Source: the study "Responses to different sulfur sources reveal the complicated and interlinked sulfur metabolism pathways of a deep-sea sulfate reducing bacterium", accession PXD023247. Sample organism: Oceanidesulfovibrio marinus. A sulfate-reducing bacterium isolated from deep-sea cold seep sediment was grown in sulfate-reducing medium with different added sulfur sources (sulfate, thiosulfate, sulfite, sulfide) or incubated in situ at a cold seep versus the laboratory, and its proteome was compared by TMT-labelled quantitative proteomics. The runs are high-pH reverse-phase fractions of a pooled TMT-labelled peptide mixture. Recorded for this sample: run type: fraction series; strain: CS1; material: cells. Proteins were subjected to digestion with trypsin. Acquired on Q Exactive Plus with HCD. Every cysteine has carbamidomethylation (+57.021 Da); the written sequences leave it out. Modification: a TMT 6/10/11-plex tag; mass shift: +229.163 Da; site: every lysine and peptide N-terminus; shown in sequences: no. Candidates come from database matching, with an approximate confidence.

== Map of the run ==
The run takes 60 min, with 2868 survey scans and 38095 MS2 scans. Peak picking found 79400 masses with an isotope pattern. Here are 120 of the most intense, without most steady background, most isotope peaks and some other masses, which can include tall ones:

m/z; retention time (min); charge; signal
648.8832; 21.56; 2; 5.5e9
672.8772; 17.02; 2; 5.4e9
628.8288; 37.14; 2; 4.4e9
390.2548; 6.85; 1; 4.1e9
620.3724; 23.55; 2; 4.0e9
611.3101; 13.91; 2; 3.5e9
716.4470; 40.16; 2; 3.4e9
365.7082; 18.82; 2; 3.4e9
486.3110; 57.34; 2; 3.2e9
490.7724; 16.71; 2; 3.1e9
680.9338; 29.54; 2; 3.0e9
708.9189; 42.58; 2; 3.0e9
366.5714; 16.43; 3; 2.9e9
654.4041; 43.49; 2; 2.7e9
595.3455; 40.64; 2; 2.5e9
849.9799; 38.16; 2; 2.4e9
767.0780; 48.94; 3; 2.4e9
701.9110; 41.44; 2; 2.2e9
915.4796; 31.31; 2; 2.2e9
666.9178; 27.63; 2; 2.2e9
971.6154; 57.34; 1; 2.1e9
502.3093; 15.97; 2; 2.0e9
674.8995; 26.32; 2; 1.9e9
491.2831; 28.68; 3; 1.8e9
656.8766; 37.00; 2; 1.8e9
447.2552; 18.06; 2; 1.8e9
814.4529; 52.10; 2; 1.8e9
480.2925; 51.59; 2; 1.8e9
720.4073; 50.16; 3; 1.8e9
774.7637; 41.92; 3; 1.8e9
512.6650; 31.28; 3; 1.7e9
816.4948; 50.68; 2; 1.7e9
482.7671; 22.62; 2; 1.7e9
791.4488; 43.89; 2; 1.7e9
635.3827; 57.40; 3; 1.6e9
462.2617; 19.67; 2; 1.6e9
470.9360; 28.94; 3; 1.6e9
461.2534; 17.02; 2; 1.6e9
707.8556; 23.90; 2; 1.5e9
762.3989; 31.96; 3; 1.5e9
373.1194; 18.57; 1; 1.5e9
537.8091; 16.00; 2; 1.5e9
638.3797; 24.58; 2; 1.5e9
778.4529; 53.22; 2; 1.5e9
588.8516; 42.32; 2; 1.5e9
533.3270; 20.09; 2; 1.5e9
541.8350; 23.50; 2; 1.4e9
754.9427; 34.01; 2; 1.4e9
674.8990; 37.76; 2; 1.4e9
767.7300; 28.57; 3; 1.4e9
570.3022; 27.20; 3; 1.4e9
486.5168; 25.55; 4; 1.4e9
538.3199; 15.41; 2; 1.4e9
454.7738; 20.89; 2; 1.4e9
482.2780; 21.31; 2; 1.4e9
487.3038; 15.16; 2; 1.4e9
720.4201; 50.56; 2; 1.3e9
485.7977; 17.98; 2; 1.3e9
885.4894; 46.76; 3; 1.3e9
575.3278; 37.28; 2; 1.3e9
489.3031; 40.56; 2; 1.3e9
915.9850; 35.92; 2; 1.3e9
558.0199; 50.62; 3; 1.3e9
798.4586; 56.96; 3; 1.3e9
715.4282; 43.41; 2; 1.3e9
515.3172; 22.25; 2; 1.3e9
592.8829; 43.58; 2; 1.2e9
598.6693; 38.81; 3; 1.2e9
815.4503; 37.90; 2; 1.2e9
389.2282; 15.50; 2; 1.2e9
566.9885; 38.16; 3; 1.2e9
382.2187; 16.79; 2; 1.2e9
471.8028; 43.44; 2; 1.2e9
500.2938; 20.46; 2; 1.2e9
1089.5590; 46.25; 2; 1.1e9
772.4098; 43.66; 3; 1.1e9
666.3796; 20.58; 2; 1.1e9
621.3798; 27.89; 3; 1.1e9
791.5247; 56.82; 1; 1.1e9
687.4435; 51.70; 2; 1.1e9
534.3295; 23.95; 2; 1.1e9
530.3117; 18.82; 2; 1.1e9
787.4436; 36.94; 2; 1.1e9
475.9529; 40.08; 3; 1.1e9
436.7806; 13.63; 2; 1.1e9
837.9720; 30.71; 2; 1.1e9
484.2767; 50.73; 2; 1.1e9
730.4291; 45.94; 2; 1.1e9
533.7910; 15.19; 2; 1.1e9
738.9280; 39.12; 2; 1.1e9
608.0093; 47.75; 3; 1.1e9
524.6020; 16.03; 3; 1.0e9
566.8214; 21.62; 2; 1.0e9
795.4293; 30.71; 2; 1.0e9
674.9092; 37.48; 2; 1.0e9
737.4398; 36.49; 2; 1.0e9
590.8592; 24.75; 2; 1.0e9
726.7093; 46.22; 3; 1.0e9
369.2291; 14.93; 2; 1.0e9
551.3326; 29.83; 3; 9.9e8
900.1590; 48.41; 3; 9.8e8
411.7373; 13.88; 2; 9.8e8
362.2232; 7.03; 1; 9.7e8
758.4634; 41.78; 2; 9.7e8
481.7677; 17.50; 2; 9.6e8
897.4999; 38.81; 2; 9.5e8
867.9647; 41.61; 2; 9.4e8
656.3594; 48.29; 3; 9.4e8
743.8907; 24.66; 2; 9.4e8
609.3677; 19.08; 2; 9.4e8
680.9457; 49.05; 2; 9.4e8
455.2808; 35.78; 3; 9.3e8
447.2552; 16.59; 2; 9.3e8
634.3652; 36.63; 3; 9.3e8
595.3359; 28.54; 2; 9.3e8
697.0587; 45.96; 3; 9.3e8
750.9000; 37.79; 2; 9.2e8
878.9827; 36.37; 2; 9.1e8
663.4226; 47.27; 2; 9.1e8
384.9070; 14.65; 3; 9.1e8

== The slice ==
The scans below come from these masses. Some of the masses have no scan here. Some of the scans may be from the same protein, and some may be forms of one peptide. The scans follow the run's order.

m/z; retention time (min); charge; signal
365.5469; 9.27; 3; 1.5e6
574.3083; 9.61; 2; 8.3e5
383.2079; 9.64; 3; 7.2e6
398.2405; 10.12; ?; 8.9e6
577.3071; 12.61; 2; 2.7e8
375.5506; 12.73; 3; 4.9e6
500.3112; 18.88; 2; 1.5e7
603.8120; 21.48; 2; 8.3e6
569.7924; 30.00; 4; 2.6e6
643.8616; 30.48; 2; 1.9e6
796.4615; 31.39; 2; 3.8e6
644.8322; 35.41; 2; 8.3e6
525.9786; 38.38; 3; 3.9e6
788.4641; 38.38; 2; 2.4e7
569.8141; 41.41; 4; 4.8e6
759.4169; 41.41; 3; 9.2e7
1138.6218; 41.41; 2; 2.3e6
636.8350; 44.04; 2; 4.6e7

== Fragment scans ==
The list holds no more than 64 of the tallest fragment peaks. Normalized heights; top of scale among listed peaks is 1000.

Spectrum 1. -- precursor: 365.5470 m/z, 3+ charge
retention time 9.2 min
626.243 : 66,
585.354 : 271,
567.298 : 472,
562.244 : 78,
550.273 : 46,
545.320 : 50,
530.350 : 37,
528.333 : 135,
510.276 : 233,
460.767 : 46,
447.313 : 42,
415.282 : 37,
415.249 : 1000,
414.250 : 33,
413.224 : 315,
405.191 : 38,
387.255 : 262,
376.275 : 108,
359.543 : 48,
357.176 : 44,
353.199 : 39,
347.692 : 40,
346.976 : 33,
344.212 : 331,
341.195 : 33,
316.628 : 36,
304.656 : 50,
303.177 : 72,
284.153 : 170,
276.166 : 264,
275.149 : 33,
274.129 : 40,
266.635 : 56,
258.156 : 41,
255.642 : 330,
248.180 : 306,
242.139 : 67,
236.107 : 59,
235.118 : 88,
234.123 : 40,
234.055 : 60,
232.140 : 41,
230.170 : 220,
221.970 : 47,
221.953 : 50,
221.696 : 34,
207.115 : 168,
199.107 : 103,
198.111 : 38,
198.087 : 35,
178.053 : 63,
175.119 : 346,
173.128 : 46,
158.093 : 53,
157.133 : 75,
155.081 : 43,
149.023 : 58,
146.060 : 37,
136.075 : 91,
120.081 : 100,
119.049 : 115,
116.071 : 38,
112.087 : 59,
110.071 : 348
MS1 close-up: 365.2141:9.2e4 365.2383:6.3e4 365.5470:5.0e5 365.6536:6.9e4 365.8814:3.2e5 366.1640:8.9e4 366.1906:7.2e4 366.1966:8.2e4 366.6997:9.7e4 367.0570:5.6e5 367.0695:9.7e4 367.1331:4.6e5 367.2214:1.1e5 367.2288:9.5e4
Peptide candidates: {"NALGPHTR": "99%"}
Peak assignments: imm H 110.071, imm R-NH3 112.087, int(GP) 155.081, y1-NH3 158.093, y1 175.119, y3-H2O++ 198.111, y3++ 207.115, whole tag 230.170, int(PH) 235.118, y4++ 255.642, y2-H2O 258.156, y5-H2O++ 275.149, y2 276.166, y5++ 284.153, b1 344.212, precursor-H2O+++ 359.543, a2 387.255, y3 413.224, b2 415.249, y4 510.276, b3 528.333, y5-NH3 550.273, y5 567.298, b4 585.354

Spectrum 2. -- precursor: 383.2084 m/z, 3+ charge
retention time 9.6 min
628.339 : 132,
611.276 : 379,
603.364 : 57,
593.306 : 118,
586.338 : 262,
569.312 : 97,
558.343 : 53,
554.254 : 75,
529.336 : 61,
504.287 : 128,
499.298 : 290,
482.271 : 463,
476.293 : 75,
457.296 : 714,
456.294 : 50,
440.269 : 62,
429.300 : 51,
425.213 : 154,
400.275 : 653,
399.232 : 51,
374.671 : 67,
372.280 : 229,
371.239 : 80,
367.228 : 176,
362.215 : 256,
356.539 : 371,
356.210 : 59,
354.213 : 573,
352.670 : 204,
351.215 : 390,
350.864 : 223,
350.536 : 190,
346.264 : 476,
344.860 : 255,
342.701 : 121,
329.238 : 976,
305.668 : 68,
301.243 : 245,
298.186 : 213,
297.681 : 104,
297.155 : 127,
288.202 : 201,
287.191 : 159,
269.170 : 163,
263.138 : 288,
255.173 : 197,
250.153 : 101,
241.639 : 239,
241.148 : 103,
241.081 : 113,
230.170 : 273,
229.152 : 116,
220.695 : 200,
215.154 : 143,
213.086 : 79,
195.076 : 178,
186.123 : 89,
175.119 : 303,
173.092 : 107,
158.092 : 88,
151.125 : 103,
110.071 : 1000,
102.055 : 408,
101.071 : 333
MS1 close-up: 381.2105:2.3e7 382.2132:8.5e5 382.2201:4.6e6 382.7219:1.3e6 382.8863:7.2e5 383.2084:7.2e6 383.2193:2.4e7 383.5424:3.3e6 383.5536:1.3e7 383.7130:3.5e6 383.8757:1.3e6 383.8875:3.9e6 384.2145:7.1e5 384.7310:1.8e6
Peptide candidates: {"GLHGESYR": "99%"}
Peak assignments: imm E 102.055, imm H 110.071, y1-NH3 158.092, y1 175.119, whole tag 230.170, b3++ 269.170, b1 287.191, b4++ 297.681, a2 372.280, y6++ 374.671, b2 400.275, y3 425.213, y4 554.254, y5 611.276

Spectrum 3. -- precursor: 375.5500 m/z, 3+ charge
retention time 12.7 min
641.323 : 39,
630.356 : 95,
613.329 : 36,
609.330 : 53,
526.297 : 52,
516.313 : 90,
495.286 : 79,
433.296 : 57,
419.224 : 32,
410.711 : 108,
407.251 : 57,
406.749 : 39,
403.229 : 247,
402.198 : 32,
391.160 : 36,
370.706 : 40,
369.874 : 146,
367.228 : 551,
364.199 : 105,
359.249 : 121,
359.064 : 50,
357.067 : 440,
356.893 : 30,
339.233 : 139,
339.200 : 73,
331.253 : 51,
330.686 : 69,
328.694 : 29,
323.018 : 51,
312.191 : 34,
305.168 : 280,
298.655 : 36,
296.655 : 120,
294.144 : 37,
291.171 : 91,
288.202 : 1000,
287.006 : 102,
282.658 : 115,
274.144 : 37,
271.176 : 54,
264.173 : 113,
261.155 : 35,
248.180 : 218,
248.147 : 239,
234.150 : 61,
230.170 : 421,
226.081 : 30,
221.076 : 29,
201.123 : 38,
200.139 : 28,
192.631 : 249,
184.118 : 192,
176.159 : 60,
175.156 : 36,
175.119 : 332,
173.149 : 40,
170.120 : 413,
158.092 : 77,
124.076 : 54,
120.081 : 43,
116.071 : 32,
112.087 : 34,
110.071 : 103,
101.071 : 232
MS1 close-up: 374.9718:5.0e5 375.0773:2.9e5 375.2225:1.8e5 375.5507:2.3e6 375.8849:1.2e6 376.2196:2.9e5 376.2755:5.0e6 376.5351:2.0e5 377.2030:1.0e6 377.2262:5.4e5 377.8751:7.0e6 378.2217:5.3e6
Peptide candidates: {"HQNLDLR": "99%"}
Peak assignments: imm Q 101.071, imm H 110.071, imm R-NH3 112.087, y1-NH3 158.092, y1 175.119, b1++ 184.118, whole tag 230.170, b2++ 248.147, y2-NH3 271.176, y2 288.202, b3-NH3++ 296.655, b3++ 305.168, a1 339.233, b1 367.228, precursor-NH3+++ 369.874, y6-H2O++ 370.706, y3 403.229, b5-NH3++ 410.711, b5++ 419.224, b2 495.286, y4 516.313, b3 609.330, y5-NH3 613.329, y5 630.356

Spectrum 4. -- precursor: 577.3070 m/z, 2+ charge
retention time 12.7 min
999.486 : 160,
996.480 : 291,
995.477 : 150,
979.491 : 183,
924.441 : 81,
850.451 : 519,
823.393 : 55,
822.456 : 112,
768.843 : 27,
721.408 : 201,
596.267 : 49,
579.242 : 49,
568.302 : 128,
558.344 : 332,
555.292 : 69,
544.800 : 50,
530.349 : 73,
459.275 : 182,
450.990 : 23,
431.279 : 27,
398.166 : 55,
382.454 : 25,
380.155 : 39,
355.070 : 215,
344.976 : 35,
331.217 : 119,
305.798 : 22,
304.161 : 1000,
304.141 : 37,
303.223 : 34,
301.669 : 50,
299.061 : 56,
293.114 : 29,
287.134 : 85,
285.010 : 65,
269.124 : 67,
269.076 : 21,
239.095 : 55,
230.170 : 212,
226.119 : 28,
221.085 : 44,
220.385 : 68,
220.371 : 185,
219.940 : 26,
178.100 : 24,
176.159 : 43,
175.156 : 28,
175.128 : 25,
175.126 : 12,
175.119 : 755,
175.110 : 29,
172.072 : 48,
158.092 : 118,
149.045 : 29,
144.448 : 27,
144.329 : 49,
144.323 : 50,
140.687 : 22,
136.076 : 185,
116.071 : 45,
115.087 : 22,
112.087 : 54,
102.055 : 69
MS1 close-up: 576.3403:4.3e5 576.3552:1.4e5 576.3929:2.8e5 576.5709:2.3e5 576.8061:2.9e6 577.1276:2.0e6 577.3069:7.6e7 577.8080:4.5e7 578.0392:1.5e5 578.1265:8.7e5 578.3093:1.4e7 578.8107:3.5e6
Peptide candidates: {"TQVYEER": "95%"}
Peak assignments: imm E 102.055, imm R-NH3 112.087, imm Y 136.076, y1-NH3 158.092, y1 175.119, whole tag 230.170, y2-NH3 287.134, int(YE) 293.114, a1 303.223, y2 304.161, b1 331.217, a2 431.279, b2 459.275, a3 530.349, b3 558.344, precursor-H2O++ 568.302, y4-NH3 579.242, y4 596.267, b4 721.408, a5 822.456, y6 823.393, b5 850.451, b6 979.491

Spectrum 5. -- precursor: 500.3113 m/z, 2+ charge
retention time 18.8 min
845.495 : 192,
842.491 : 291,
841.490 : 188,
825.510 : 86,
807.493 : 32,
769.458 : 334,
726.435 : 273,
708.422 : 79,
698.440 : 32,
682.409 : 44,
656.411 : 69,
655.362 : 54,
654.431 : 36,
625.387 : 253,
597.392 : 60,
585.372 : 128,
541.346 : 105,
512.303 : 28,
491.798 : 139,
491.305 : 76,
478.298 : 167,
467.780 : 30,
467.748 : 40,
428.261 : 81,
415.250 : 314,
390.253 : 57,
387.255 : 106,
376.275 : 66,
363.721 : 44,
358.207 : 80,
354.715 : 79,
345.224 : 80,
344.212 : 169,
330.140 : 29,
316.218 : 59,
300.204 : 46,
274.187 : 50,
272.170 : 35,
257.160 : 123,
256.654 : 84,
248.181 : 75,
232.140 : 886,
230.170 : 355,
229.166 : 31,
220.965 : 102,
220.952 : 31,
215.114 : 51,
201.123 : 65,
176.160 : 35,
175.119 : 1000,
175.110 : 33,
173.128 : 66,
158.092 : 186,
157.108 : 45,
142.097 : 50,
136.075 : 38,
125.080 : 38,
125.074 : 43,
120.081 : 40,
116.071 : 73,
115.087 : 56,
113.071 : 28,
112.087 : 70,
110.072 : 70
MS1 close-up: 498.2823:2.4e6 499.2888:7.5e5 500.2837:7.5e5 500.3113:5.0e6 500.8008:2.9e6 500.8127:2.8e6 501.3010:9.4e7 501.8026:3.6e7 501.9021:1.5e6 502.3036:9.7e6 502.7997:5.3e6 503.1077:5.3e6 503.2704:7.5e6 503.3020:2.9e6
Peptide candidates: {"NAPITVR": "99%"}
Peak assignments: imm R-NH3 112.087, y1-H2O 157.108, y1-NH3 158.092, int(TV-CO) 173.128, y1 175.119, int(TV) 201.123, whole tag 230.170, y2-NH3 257.160, y2 274.187, a1 316.218, b1 344.212, y3-NH3 358.207, a2 387.255, b2 415.250, precursor-H2O++ 491.305, precursor-NH3++ 491.798, b3 512.303, y5 585.372, a4 597.392, b4 625.387, y6 656.411, a5 698.440, b5-H2O 708.422, b5 726.435, b6-H2O 807.493, b6 825.510

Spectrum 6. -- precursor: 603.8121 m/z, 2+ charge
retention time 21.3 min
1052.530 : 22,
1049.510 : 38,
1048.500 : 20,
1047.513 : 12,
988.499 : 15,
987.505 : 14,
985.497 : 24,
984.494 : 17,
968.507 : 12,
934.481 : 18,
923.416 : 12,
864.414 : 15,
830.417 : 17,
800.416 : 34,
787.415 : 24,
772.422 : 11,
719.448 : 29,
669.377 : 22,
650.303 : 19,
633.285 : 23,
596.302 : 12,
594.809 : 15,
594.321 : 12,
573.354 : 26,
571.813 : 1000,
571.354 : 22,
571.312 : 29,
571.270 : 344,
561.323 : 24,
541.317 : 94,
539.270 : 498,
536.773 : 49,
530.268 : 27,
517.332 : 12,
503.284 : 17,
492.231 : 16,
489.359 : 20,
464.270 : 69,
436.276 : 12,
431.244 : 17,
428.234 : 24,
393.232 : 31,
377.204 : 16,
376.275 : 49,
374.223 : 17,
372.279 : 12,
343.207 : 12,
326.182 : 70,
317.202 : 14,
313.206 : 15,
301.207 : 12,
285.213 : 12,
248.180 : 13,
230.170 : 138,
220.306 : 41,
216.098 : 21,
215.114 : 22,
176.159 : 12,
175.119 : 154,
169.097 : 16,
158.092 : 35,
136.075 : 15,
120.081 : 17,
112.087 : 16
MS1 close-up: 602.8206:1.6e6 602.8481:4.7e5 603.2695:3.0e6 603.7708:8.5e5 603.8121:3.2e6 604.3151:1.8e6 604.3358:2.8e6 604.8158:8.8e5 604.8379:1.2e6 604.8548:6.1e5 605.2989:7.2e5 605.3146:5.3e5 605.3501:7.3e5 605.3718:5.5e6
Peptide candidates: {"M(+15.99)LDAGMPAR": "90%"}
Peak assignments: imm R-NH3 112.087, y1-NH3 158.092, y1 175.119, whole tag 230.170, y3-NH3 326.182, y3 343.207, b1 377.204, b3-CH4SO 541.317, precursor-CH4SO++ 571.813, precursor-H2O++ 594.809, b5-CH4SO 669.377, b6-CH4SO 800.416, y8 830.417, b6 864.414, b8-CH4SO 968.507

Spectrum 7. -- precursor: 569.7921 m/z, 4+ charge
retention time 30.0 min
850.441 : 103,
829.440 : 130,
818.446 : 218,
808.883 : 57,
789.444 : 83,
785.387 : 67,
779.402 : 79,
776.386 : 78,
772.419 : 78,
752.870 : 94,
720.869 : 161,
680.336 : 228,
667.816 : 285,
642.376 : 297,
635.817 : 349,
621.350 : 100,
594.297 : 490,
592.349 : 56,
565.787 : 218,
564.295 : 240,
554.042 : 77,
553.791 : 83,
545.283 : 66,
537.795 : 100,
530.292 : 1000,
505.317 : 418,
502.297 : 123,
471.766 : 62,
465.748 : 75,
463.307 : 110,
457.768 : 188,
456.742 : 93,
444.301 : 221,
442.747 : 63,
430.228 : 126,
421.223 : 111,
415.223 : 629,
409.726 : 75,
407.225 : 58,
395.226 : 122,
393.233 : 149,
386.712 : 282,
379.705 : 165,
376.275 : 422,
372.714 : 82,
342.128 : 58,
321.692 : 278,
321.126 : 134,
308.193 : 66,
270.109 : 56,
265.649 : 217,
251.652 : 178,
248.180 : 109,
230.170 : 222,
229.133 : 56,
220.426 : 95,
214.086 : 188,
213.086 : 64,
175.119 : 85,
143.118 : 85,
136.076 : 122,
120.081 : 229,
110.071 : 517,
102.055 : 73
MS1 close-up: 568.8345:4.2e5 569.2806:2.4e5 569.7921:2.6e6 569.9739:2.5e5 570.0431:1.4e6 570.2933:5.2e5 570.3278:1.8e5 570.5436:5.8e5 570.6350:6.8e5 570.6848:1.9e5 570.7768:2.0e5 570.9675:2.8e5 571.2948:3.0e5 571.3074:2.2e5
Peptide candidates: {"YHIEGIM(+15.99)GPDEFHEK": "99%"}
Peak assignments: imm E 102.055, imm H 110.071, imm F 120.081, imm Y 136.076, int(PD) 213.086, whole tag 230.170, b2++ 265.649, int(GPD) 270.109, y3++ 321.692, int(PDE) 342.128, y1 376.275, b4++ 386.712, b1 393.233, y4++ 395.226, b5++ 415.223, b6++ 471.766, a2 502.297, y2 505.317, b2 530.292, b7++ 545.283, precursor-CH4SO++++ 553.791, precursor-CH4SO++++ iso1 554.042, y7++ 565.787, y8++ 594.297, y9-CH4SO++ 635.817, y3 642.376, y9++ 667.816, y11-CH4SO++ 720.869, y11++ 752.870, b4 772.419, y4 789.444, b12-H2O++ 808.883, b5 829.440

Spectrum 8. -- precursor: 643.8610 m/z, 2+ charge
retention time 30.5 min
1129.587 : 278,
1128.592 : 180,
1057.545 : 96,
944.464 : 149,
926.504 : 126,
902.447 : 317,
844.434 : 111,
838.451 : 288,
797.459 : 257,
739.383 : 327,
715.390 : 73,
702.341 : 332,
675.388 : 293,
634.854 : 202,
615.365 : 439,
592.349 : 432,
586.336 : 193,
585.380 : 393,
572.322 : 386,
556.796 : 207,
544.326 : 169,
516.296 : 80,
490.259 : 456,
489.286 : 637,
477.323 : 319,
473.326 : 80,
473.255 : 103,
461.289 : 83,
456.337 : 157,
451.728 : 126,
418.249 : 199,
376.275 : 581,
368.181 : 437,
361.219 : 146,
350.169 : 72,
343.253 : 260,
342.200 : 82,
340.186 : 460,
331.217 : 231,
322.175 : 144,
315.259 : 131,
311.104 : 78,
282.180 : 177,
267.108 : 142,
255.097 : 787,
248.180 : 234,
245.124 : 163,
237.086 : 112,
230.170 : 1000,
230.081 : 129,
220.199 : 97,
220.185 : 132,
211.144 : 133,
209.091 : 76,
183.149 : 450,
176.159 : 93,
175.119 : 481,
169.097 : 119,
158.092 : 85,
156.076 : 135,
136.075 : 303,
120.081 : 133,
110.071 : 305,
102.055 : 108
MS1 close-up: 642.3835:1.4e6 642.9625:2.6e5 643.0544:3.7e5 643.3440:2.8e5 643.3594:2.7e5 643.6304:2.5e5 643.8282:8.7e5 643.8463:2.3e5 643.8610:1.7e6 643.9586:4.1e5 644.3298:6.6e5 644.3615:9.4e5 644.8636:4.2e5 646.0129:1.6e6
Peptide candidates: {"LLEPDEVSR": "99%"}
Peak assignments: imm E 102.055, y1-NH3 158.092, y1 175.119, whole tag 230.170, y2-NH3 245.124, a1 315.259, int(LEP-H2O) 322.175, int(LEP) 340.186, b1 343.253, y3 361.219, b2 456.337, y4 490.259, b3 585.380, precursor-H2O++ 634.854, y6 702.341, b5 797.459, b6 926.504, y8 944.464

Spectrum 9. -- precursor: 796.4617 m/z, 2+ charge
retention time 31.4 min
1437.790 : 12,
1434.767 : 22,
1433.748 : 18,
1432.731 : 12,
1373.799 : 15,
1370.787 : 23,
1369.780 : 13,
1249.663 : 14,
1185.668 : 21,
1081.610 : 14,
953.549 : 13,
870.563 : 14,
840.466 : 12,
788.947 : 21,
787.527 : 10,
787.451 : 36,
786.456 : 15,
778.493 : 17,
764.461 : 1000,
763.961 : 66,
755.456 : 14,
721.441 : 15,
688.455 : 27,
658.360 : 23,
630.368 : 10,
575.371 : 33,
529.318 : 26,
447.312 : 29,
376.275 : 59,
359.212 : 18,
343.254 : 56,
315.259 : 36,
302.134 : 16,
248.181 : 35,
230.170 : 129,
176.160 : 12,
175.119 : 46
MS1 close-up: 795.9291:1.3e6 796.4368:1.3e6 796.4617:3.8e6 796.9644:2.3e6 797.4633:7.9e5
Peptide candidates: {"IGEEM(+15.99)VIQAK": "99%"}
Peak assignments: whole tag 230.170, a1 315.259, b1 343.254, y1 376.275, y2 447.312, b3 529.318, y3 575.371, a4 630.368, b4 658.360, y4 688.455, precursor-CH4SO++ 764.461, precursor-H2O++ 787.451, y5 787.527, b6-CH4SO 840.466, y6-CH4SO 870.563, b7-CH4SO 953.549, b8-CH4SO 1081.610, y9-CH4SO 1185.668, y9 1249.663

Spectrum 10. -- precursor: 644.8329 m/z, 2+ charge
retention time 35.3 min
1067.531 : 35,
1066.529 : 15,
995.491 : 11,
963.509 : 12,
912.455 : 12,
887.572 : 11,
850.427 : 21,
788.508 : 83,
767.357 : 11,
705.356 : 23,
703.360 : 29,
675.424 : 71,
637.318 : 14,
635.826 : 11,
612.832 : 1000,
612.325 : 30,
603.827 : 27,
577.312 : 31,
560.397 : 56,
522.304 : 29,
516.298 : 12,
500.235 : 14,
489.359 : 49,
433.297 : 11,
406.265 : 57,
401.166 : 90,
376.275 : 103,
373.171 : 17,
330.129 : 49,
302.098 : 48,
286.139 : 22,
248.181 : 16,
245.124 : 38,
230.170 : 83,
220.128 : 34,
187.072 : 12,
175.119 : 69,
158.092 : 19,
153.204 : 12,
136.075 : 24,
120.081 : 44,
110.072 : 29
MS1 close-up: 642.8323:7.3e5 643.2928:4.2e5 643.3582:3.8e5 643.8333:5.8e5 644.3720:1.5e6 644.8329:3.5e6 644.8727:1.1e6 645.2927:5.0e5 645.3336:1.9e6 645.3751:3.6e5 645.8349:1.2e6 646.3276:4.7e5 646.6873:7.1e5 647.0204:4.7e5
Peptide candidates: {"M(+15.99)FNEFLSR": "90%"}
Peak assignments: imm F 120.081, y1-NH3 158.092, y1 175.119, whole tag 230.170, y2-NH3 245.124, y4 522.304, precursor-CH4SO++ 612.832, precursor-H2O++ 635.826, b4-CH4SO 703.360, b4 767.357, b5-CH4SO 850.427, y7 912.455, b6-CH4SO 963.509

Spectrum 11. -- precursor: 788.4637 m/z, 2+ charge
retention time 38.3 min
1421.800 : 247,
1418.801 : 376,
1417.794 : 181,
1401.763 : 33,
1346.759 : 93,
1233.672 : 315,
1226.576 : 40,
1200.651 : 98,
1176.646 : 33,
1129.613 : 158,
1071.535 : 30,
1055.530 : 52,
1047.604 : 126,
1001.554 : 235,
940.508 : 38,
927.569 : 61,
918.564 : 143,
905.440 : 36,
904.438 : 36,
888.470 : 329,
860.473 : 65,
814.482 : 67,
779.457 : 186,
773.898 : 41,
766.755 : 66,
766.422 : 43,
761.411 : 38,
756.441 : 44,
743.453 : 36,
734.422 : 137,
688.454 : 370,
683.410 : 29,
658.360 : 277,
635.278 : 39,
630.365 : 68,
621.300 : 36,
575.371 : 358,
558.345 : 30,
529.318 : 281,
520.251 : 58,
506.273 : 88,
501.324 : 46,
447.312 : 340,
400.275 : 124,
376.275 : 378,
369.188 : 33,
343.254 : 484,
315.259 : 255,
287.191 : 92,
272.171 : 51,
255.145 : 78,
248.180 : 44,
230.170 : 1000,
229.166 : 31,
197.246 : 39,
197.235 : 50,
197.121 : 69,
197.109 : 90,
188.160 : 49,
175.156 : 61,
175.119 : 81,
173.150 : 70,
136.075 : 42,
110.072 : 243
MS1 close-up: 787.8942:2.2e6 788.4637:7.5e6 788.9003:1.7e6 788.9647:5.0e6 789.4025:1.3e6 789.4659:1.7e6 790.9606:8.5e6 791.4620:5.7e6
Compared with scan 9, this peptide measures about 16.00 Da lighter. The peaks in common include scan 9's b1, b3, b4, y1, y2, y3 and y4. Shifted by that mass: that scan's y9 to 1233.672.
Peptide candidates: {"IGEEMVIQAK": "99%"}
Peak assignments: whole tag 230.170, a1 315.259, b1 343.254, y1 376.275, b2 400.275, y2 447.312, a3 501.324, b3 529.318, y3-NH3 558.345, y3 575.371, b4 658.360, y4 688.454, precursor-H2O++ 779.457, a6 860.473, b6 888.470, y6 918.564, b7 1001.554, y7 1047.604, b8 1129.613, y8 1176.646, b9 1200.651, y9 1233.672
Likely interfering peptide: GLETIALHAGYTPDSETLSR, 3+, precursor 787.42. Ions: y1 175.119, b4 630.365, b5 743.453, b6 814.482, y8 904.438, b7 927.569

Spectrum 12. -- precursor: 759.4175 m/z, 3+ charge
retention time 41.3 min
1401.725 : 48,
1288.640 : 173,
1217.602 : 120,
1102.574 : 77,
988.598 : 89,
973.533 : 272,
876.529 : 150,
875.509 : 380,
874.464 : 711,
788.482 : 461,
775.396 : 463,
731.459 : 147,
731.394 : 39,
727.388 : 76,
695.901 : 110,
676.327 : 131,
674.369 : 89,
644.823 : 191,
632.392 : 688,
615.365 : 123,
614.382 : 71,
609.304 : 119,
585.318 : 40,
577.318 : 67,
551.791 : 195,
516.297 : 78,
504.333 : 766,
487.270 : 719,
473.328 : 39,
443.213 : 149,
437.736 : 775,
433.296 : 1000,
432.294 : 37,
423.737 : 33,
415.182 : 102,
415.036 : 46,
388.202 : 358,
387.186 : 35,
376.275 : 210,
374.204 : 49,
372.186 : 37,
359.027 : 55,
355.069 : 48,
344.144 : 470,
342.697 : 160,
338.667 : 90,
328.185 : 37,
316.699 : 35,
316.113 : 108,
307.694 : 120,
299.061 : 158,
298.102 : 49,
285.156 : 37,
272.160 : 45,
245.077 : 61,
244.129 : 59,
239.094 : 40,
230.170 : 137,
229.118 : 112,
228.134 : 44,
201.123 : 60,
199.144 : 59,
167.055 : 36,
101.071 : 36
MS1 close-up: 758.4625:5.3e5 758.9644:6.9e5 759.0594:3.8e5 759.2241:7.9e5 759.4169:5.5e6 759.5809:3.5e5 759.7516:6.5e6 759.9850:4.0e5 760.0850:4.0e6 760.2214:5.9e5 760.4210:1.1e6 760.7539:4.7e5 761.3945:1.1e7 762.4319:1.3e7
Peptide candidates: {"SAQCVVVEDAISGVQAGK": "99%"}
Peak assignments: imm Q 101.071, int(VV) 199.144, int(IS) 201.123, int(VQ) 228.134, int(VE) 229.118, whole tag 230.170, int(SGV) 244.129, int(ED) 245.077, int(AIS) 272.160, int(GVQ) 285.156, int(EDA-H2O) 298.102, int(EDA) 316.113, y4++ 316.699, int(VVE) 328.185, int(VED) 344.144, int(SGVQ) 372.186, y1 376.275, int(DAIS) 387.186, int(VEDA) 415.182, y2 433.296, int(VVED) 443.213, y3 504.333, b3 516.297, y4-H2O 614.382, y4-NH3 615.365, y4 632.392, b4 676.327, y5 731.459, b5 775.396, y6 788.482, b6 874.464, y7 875.509, b7 973.533, y8 988.598, b8 1102.574, b9 1217.602, b10 1288.640, b11 1401.725

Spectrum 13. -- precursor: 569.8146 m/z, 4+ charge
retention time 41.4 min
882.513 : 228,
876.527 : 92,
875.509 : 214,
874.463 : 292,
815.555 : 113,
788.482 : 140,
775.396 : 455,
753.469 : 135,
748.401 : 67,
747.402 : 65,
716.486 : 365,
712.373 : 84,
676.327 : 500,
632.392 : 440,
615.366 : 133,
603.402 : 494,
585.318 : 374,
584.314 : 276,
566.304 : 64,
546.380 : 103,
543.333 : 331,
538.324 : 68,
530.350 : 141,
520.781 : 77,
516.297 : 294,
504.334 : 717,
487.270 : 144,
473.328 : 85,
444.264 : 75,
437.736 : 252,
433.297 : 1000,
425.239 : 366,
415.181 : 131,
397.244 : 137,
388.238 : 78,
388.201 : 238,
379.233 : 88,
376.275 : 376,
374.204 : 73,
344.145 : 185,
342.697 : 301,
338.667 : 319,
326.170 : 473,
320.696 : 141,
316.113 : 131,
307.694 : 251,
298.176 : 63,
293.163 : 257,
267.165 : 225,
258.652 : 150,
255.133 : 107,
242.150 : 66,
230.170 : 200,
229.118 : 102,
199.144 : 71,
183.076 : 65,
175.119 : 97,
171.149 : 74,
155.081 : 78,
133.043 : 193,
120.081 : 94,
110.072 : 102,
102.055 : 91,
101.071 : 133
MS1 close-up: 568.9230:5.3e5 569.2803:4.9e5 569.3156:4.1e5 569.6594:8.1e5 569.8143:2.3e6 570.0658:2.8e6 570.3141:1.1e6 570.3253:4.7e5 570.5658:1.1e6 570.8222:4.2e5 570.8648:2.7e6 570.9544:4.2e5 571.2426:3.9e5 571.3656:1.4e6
Same neutral mass as scan 12, at another charge and at about the same time. Recurring here: scan 12's b5, b6, y1, y2, y3, y4, y6 and y7.
Peptide candidates: {"SAQCVVVEDAISGVQAGK": "99%"}
Peak assignments: imm Q 101.071, imm E 102.055, imm C(cam) 133.043, whole tag 230.170, int(EDA) 316.113, int(VED) 344.145, y1 376.275, b2 388.238, int(VEDA) 415.181, y2 433.297, y3 504.334, b3 516.297, y4-NH3 615.366, y4 632.392, b4 676.327, a5 747.402, b5 775.396, y6 788.482, b6 874.463, y7 875.509
Likely interfering peptide: VDVPIELQGTPPGR, 3+, precursor 569.66. Ions: y1 175.119, b2 444.264, b3 543.333, y6 584.314, y7 712.373, b5 753.469, b6 882.513

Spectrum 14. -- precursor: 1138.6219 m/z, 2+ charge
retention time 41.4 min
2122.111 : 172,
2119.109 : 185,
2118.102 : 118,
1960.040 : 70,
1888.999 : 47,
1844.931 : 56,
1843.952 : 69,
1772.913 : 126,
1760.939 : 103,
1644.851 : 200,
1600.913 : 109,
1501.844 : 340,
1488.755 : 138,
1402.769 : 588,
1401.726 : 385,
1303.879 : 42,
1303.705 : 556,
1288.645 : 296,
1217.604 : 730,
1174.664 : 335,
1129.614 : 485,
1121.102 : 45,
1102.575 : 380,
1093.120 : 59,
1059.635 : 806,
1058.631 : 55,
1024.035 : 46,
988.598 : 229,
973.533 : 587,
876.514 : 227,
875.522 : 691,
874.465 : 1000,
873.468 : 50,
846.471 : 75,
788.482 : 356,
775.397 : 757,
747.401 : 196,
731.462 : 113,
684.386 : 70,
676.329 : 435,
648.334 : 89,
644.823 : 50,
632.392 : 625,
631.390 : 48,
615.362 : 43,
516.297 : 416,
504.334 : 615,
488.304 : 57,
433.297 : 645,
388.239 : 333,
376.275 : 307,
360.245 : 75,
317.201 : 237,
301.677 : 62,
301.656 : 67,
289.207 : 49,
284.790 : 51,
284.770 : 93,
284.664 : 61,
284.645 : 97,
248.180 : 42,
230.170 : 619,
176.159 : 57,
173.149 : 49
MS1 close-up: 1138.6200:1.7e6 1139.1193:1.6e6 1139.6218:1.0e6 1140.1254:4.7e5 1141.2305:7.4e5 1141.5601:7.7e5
Same neutral mass as scan 13, at another charge and at about the same time. Recurring here: scan 13's b5, b6, y1, y2, y3, y4, y6 and y7.
Peptide candidates: {"SAQCVVVEDAISGVQAGK": "99%"}
Peak assignments: whole tag 230.170, a1 289.207, b1 317.201, a2 360.245, y1 376.275, b2 388.239, y2 433.297, a3 488.304, y3 504.334, b3 516.297, y4-NH3 615.362, y4 632.392, a4 648.334, b4 676.329, y5 731.462, a5 747.401, b5 775.397, y6 788.482, a6 846.471, b6 874.465, y7 875.522, b7 973.533, y8 988.598, y9 1059.635, b8 1102.575, precursor-H2O++ 1129.614, y10 1174.664, b9 1217.604, b10 1288.645, y11 1303.705, b11 1401.726, y12 1402.769, b12 1488.755, y13 1501.844, y14 1600.913, b14 1644.851, y15 1760.939, b15 1772.913, b16 1843.952, y16 1888.999, y17 1960.040

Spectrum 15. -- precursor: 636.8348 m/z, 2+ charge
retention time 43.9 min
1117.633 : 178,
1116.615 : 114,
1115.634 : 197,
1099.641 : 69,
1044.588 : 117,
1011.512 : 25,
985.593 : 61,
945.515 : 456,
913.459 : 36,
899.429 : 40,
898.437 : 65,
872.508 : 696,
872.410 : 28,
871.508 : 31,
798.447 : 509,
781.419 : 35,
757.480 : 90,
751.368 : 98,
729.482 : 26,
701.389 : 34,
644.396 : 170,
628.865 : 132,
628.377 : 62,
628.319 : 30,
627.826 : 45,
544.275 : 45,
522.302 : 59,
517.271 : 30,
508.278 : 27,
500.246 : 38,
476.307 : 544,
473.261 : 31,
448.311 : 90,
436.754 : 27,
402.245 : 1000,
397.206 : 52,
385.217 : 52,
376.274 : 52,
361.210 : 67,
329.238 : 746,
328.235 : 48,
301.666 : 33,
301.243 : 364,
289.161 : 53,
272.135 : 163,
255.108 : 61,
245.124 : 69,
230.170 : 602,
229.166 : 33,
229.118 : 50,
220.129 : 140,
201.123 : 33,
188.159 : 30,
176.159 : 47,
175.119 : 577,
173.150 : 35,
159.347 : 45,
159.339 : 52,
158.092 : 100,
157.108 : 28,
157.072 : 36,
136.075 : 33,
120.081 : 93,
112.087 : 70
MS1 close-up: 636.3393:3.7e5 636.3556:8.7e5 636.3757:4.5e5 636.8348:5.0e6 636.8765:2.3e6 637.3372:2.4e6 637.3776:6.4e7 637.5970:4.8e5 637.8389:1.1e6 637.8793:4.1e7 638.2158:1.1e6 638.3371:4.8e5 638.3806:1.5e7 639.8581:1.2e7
Relative to scan 10, this peptide measures about 16.00 Da lighter. Recurring here: scan 10's y1 and y4. Moved by the same mass: that scan's b4 to 751.368.
Peptide candidates: {"MFNEFLSR": "90%"}
Peak assignments: imm R-NH3 112.087, imm F 120.081, y1-H2O 157.108, y1-NH3 158.092, y1 175.119, whole tag 230.170, y2-NH3 245.124, b1 361.210, b2 508.278, y4 522.302, precursor-H2O++ 627.826, precursor-NH3++ 628.319, b4 751.368, b5 898.437, b6 1011.512
Likely interfering peptide: VFPAIDINR, 2+, precursor 637.38. Ions: y2 289.161, y3 402.245, b2 476.307, y4 517.271, b4 644.396, y6 701.389, b5 757.480, y7 798.447, b6 872.508, y8 945.515, b7 985.593

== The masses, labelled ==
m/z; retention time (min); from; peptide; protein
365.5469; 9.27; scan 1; NALGPHTR; Beta-phosphoglucomutase (A0A6P1ZF19)
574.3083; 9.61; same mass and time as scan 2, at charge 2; GLHGESYR; Beta-phosphoglucomutase (A0A6P1ZF19)
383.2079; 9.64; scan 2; GLHGESYR; Beta-phosphoglucomutase (A0A6P1ZF19)
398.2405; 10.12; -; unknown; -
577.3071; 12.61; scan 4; TQVYEER; Beta-phosphoglucomutase (A0A6P1ZF19)
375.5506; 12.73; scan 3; HQNLDLR; Beta-phosphoglucomutase (A0A6P1ZF19)
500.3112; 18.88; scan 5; NAPITVR; Beta-phosphoglucomutase (A0A6P1ZF19)
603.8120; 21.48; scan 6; M(+15.99)LDAGMPAR; Beta-phosphoglucomutase (A0A6P1ZF19)
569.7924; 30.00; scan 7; YHIEGIM(+15.99)GPDEFHEK; Beta-phosphoglucomutase (A0A6P1ZF19)
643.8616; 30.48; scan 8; LLEPDEVSR; Beta-phosphoglucomutase (A0A6P1ZF19)
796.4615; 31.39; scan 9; IGEEM(+15.99)VIQAK; Beta-phosphoglucomutase (A0A6P1ZF19)
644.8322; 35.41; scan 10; M(+15.99)FNEFLSR; Beta-phosphoglucomutase (A0A6P1ZF19)
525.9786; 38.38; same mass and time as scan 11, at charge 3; IGEEMVIQAK; Beta-phosphoglucomutase (A0A6P1ZF19)
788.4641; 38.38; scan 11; IGEEMVIQAK; Beta-phosphoglucomutase (A0A6P1ZF19)
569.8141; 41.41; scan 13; SAQCVVVEDAISGVQAGK; Beta-phosphoglucomutase (A0A6P1ZF19)
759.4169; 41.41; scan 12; SAQCVVVEDAISGVQAGK; Beta-phosphoglucomutase (A0A6P1ZF19)
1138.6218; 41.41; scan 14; SAQCVVVEDAISGVQAGK; Beta-phosphoglucomutase (A0A6P1ZF19)
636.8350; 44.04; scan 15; MFNEFLSR; Beta-phosphoglucomutase (A0A6P1ZF19)

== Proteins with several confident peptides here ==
- Scans 1, 2, 3, 4, 5, 6, 7, 8, 9, 10, 11, 12, 13, 14 and 15: 11 peptides of Beta-phosphoglucomutase (DQK91_13155, A0A6P1ZF19). These scans cover residues 31-38, 190-207, 357-363, 409-415, 471-477, 493-502, 545-552, 592-608, 742-756 and 884-892 of its 1059 residues.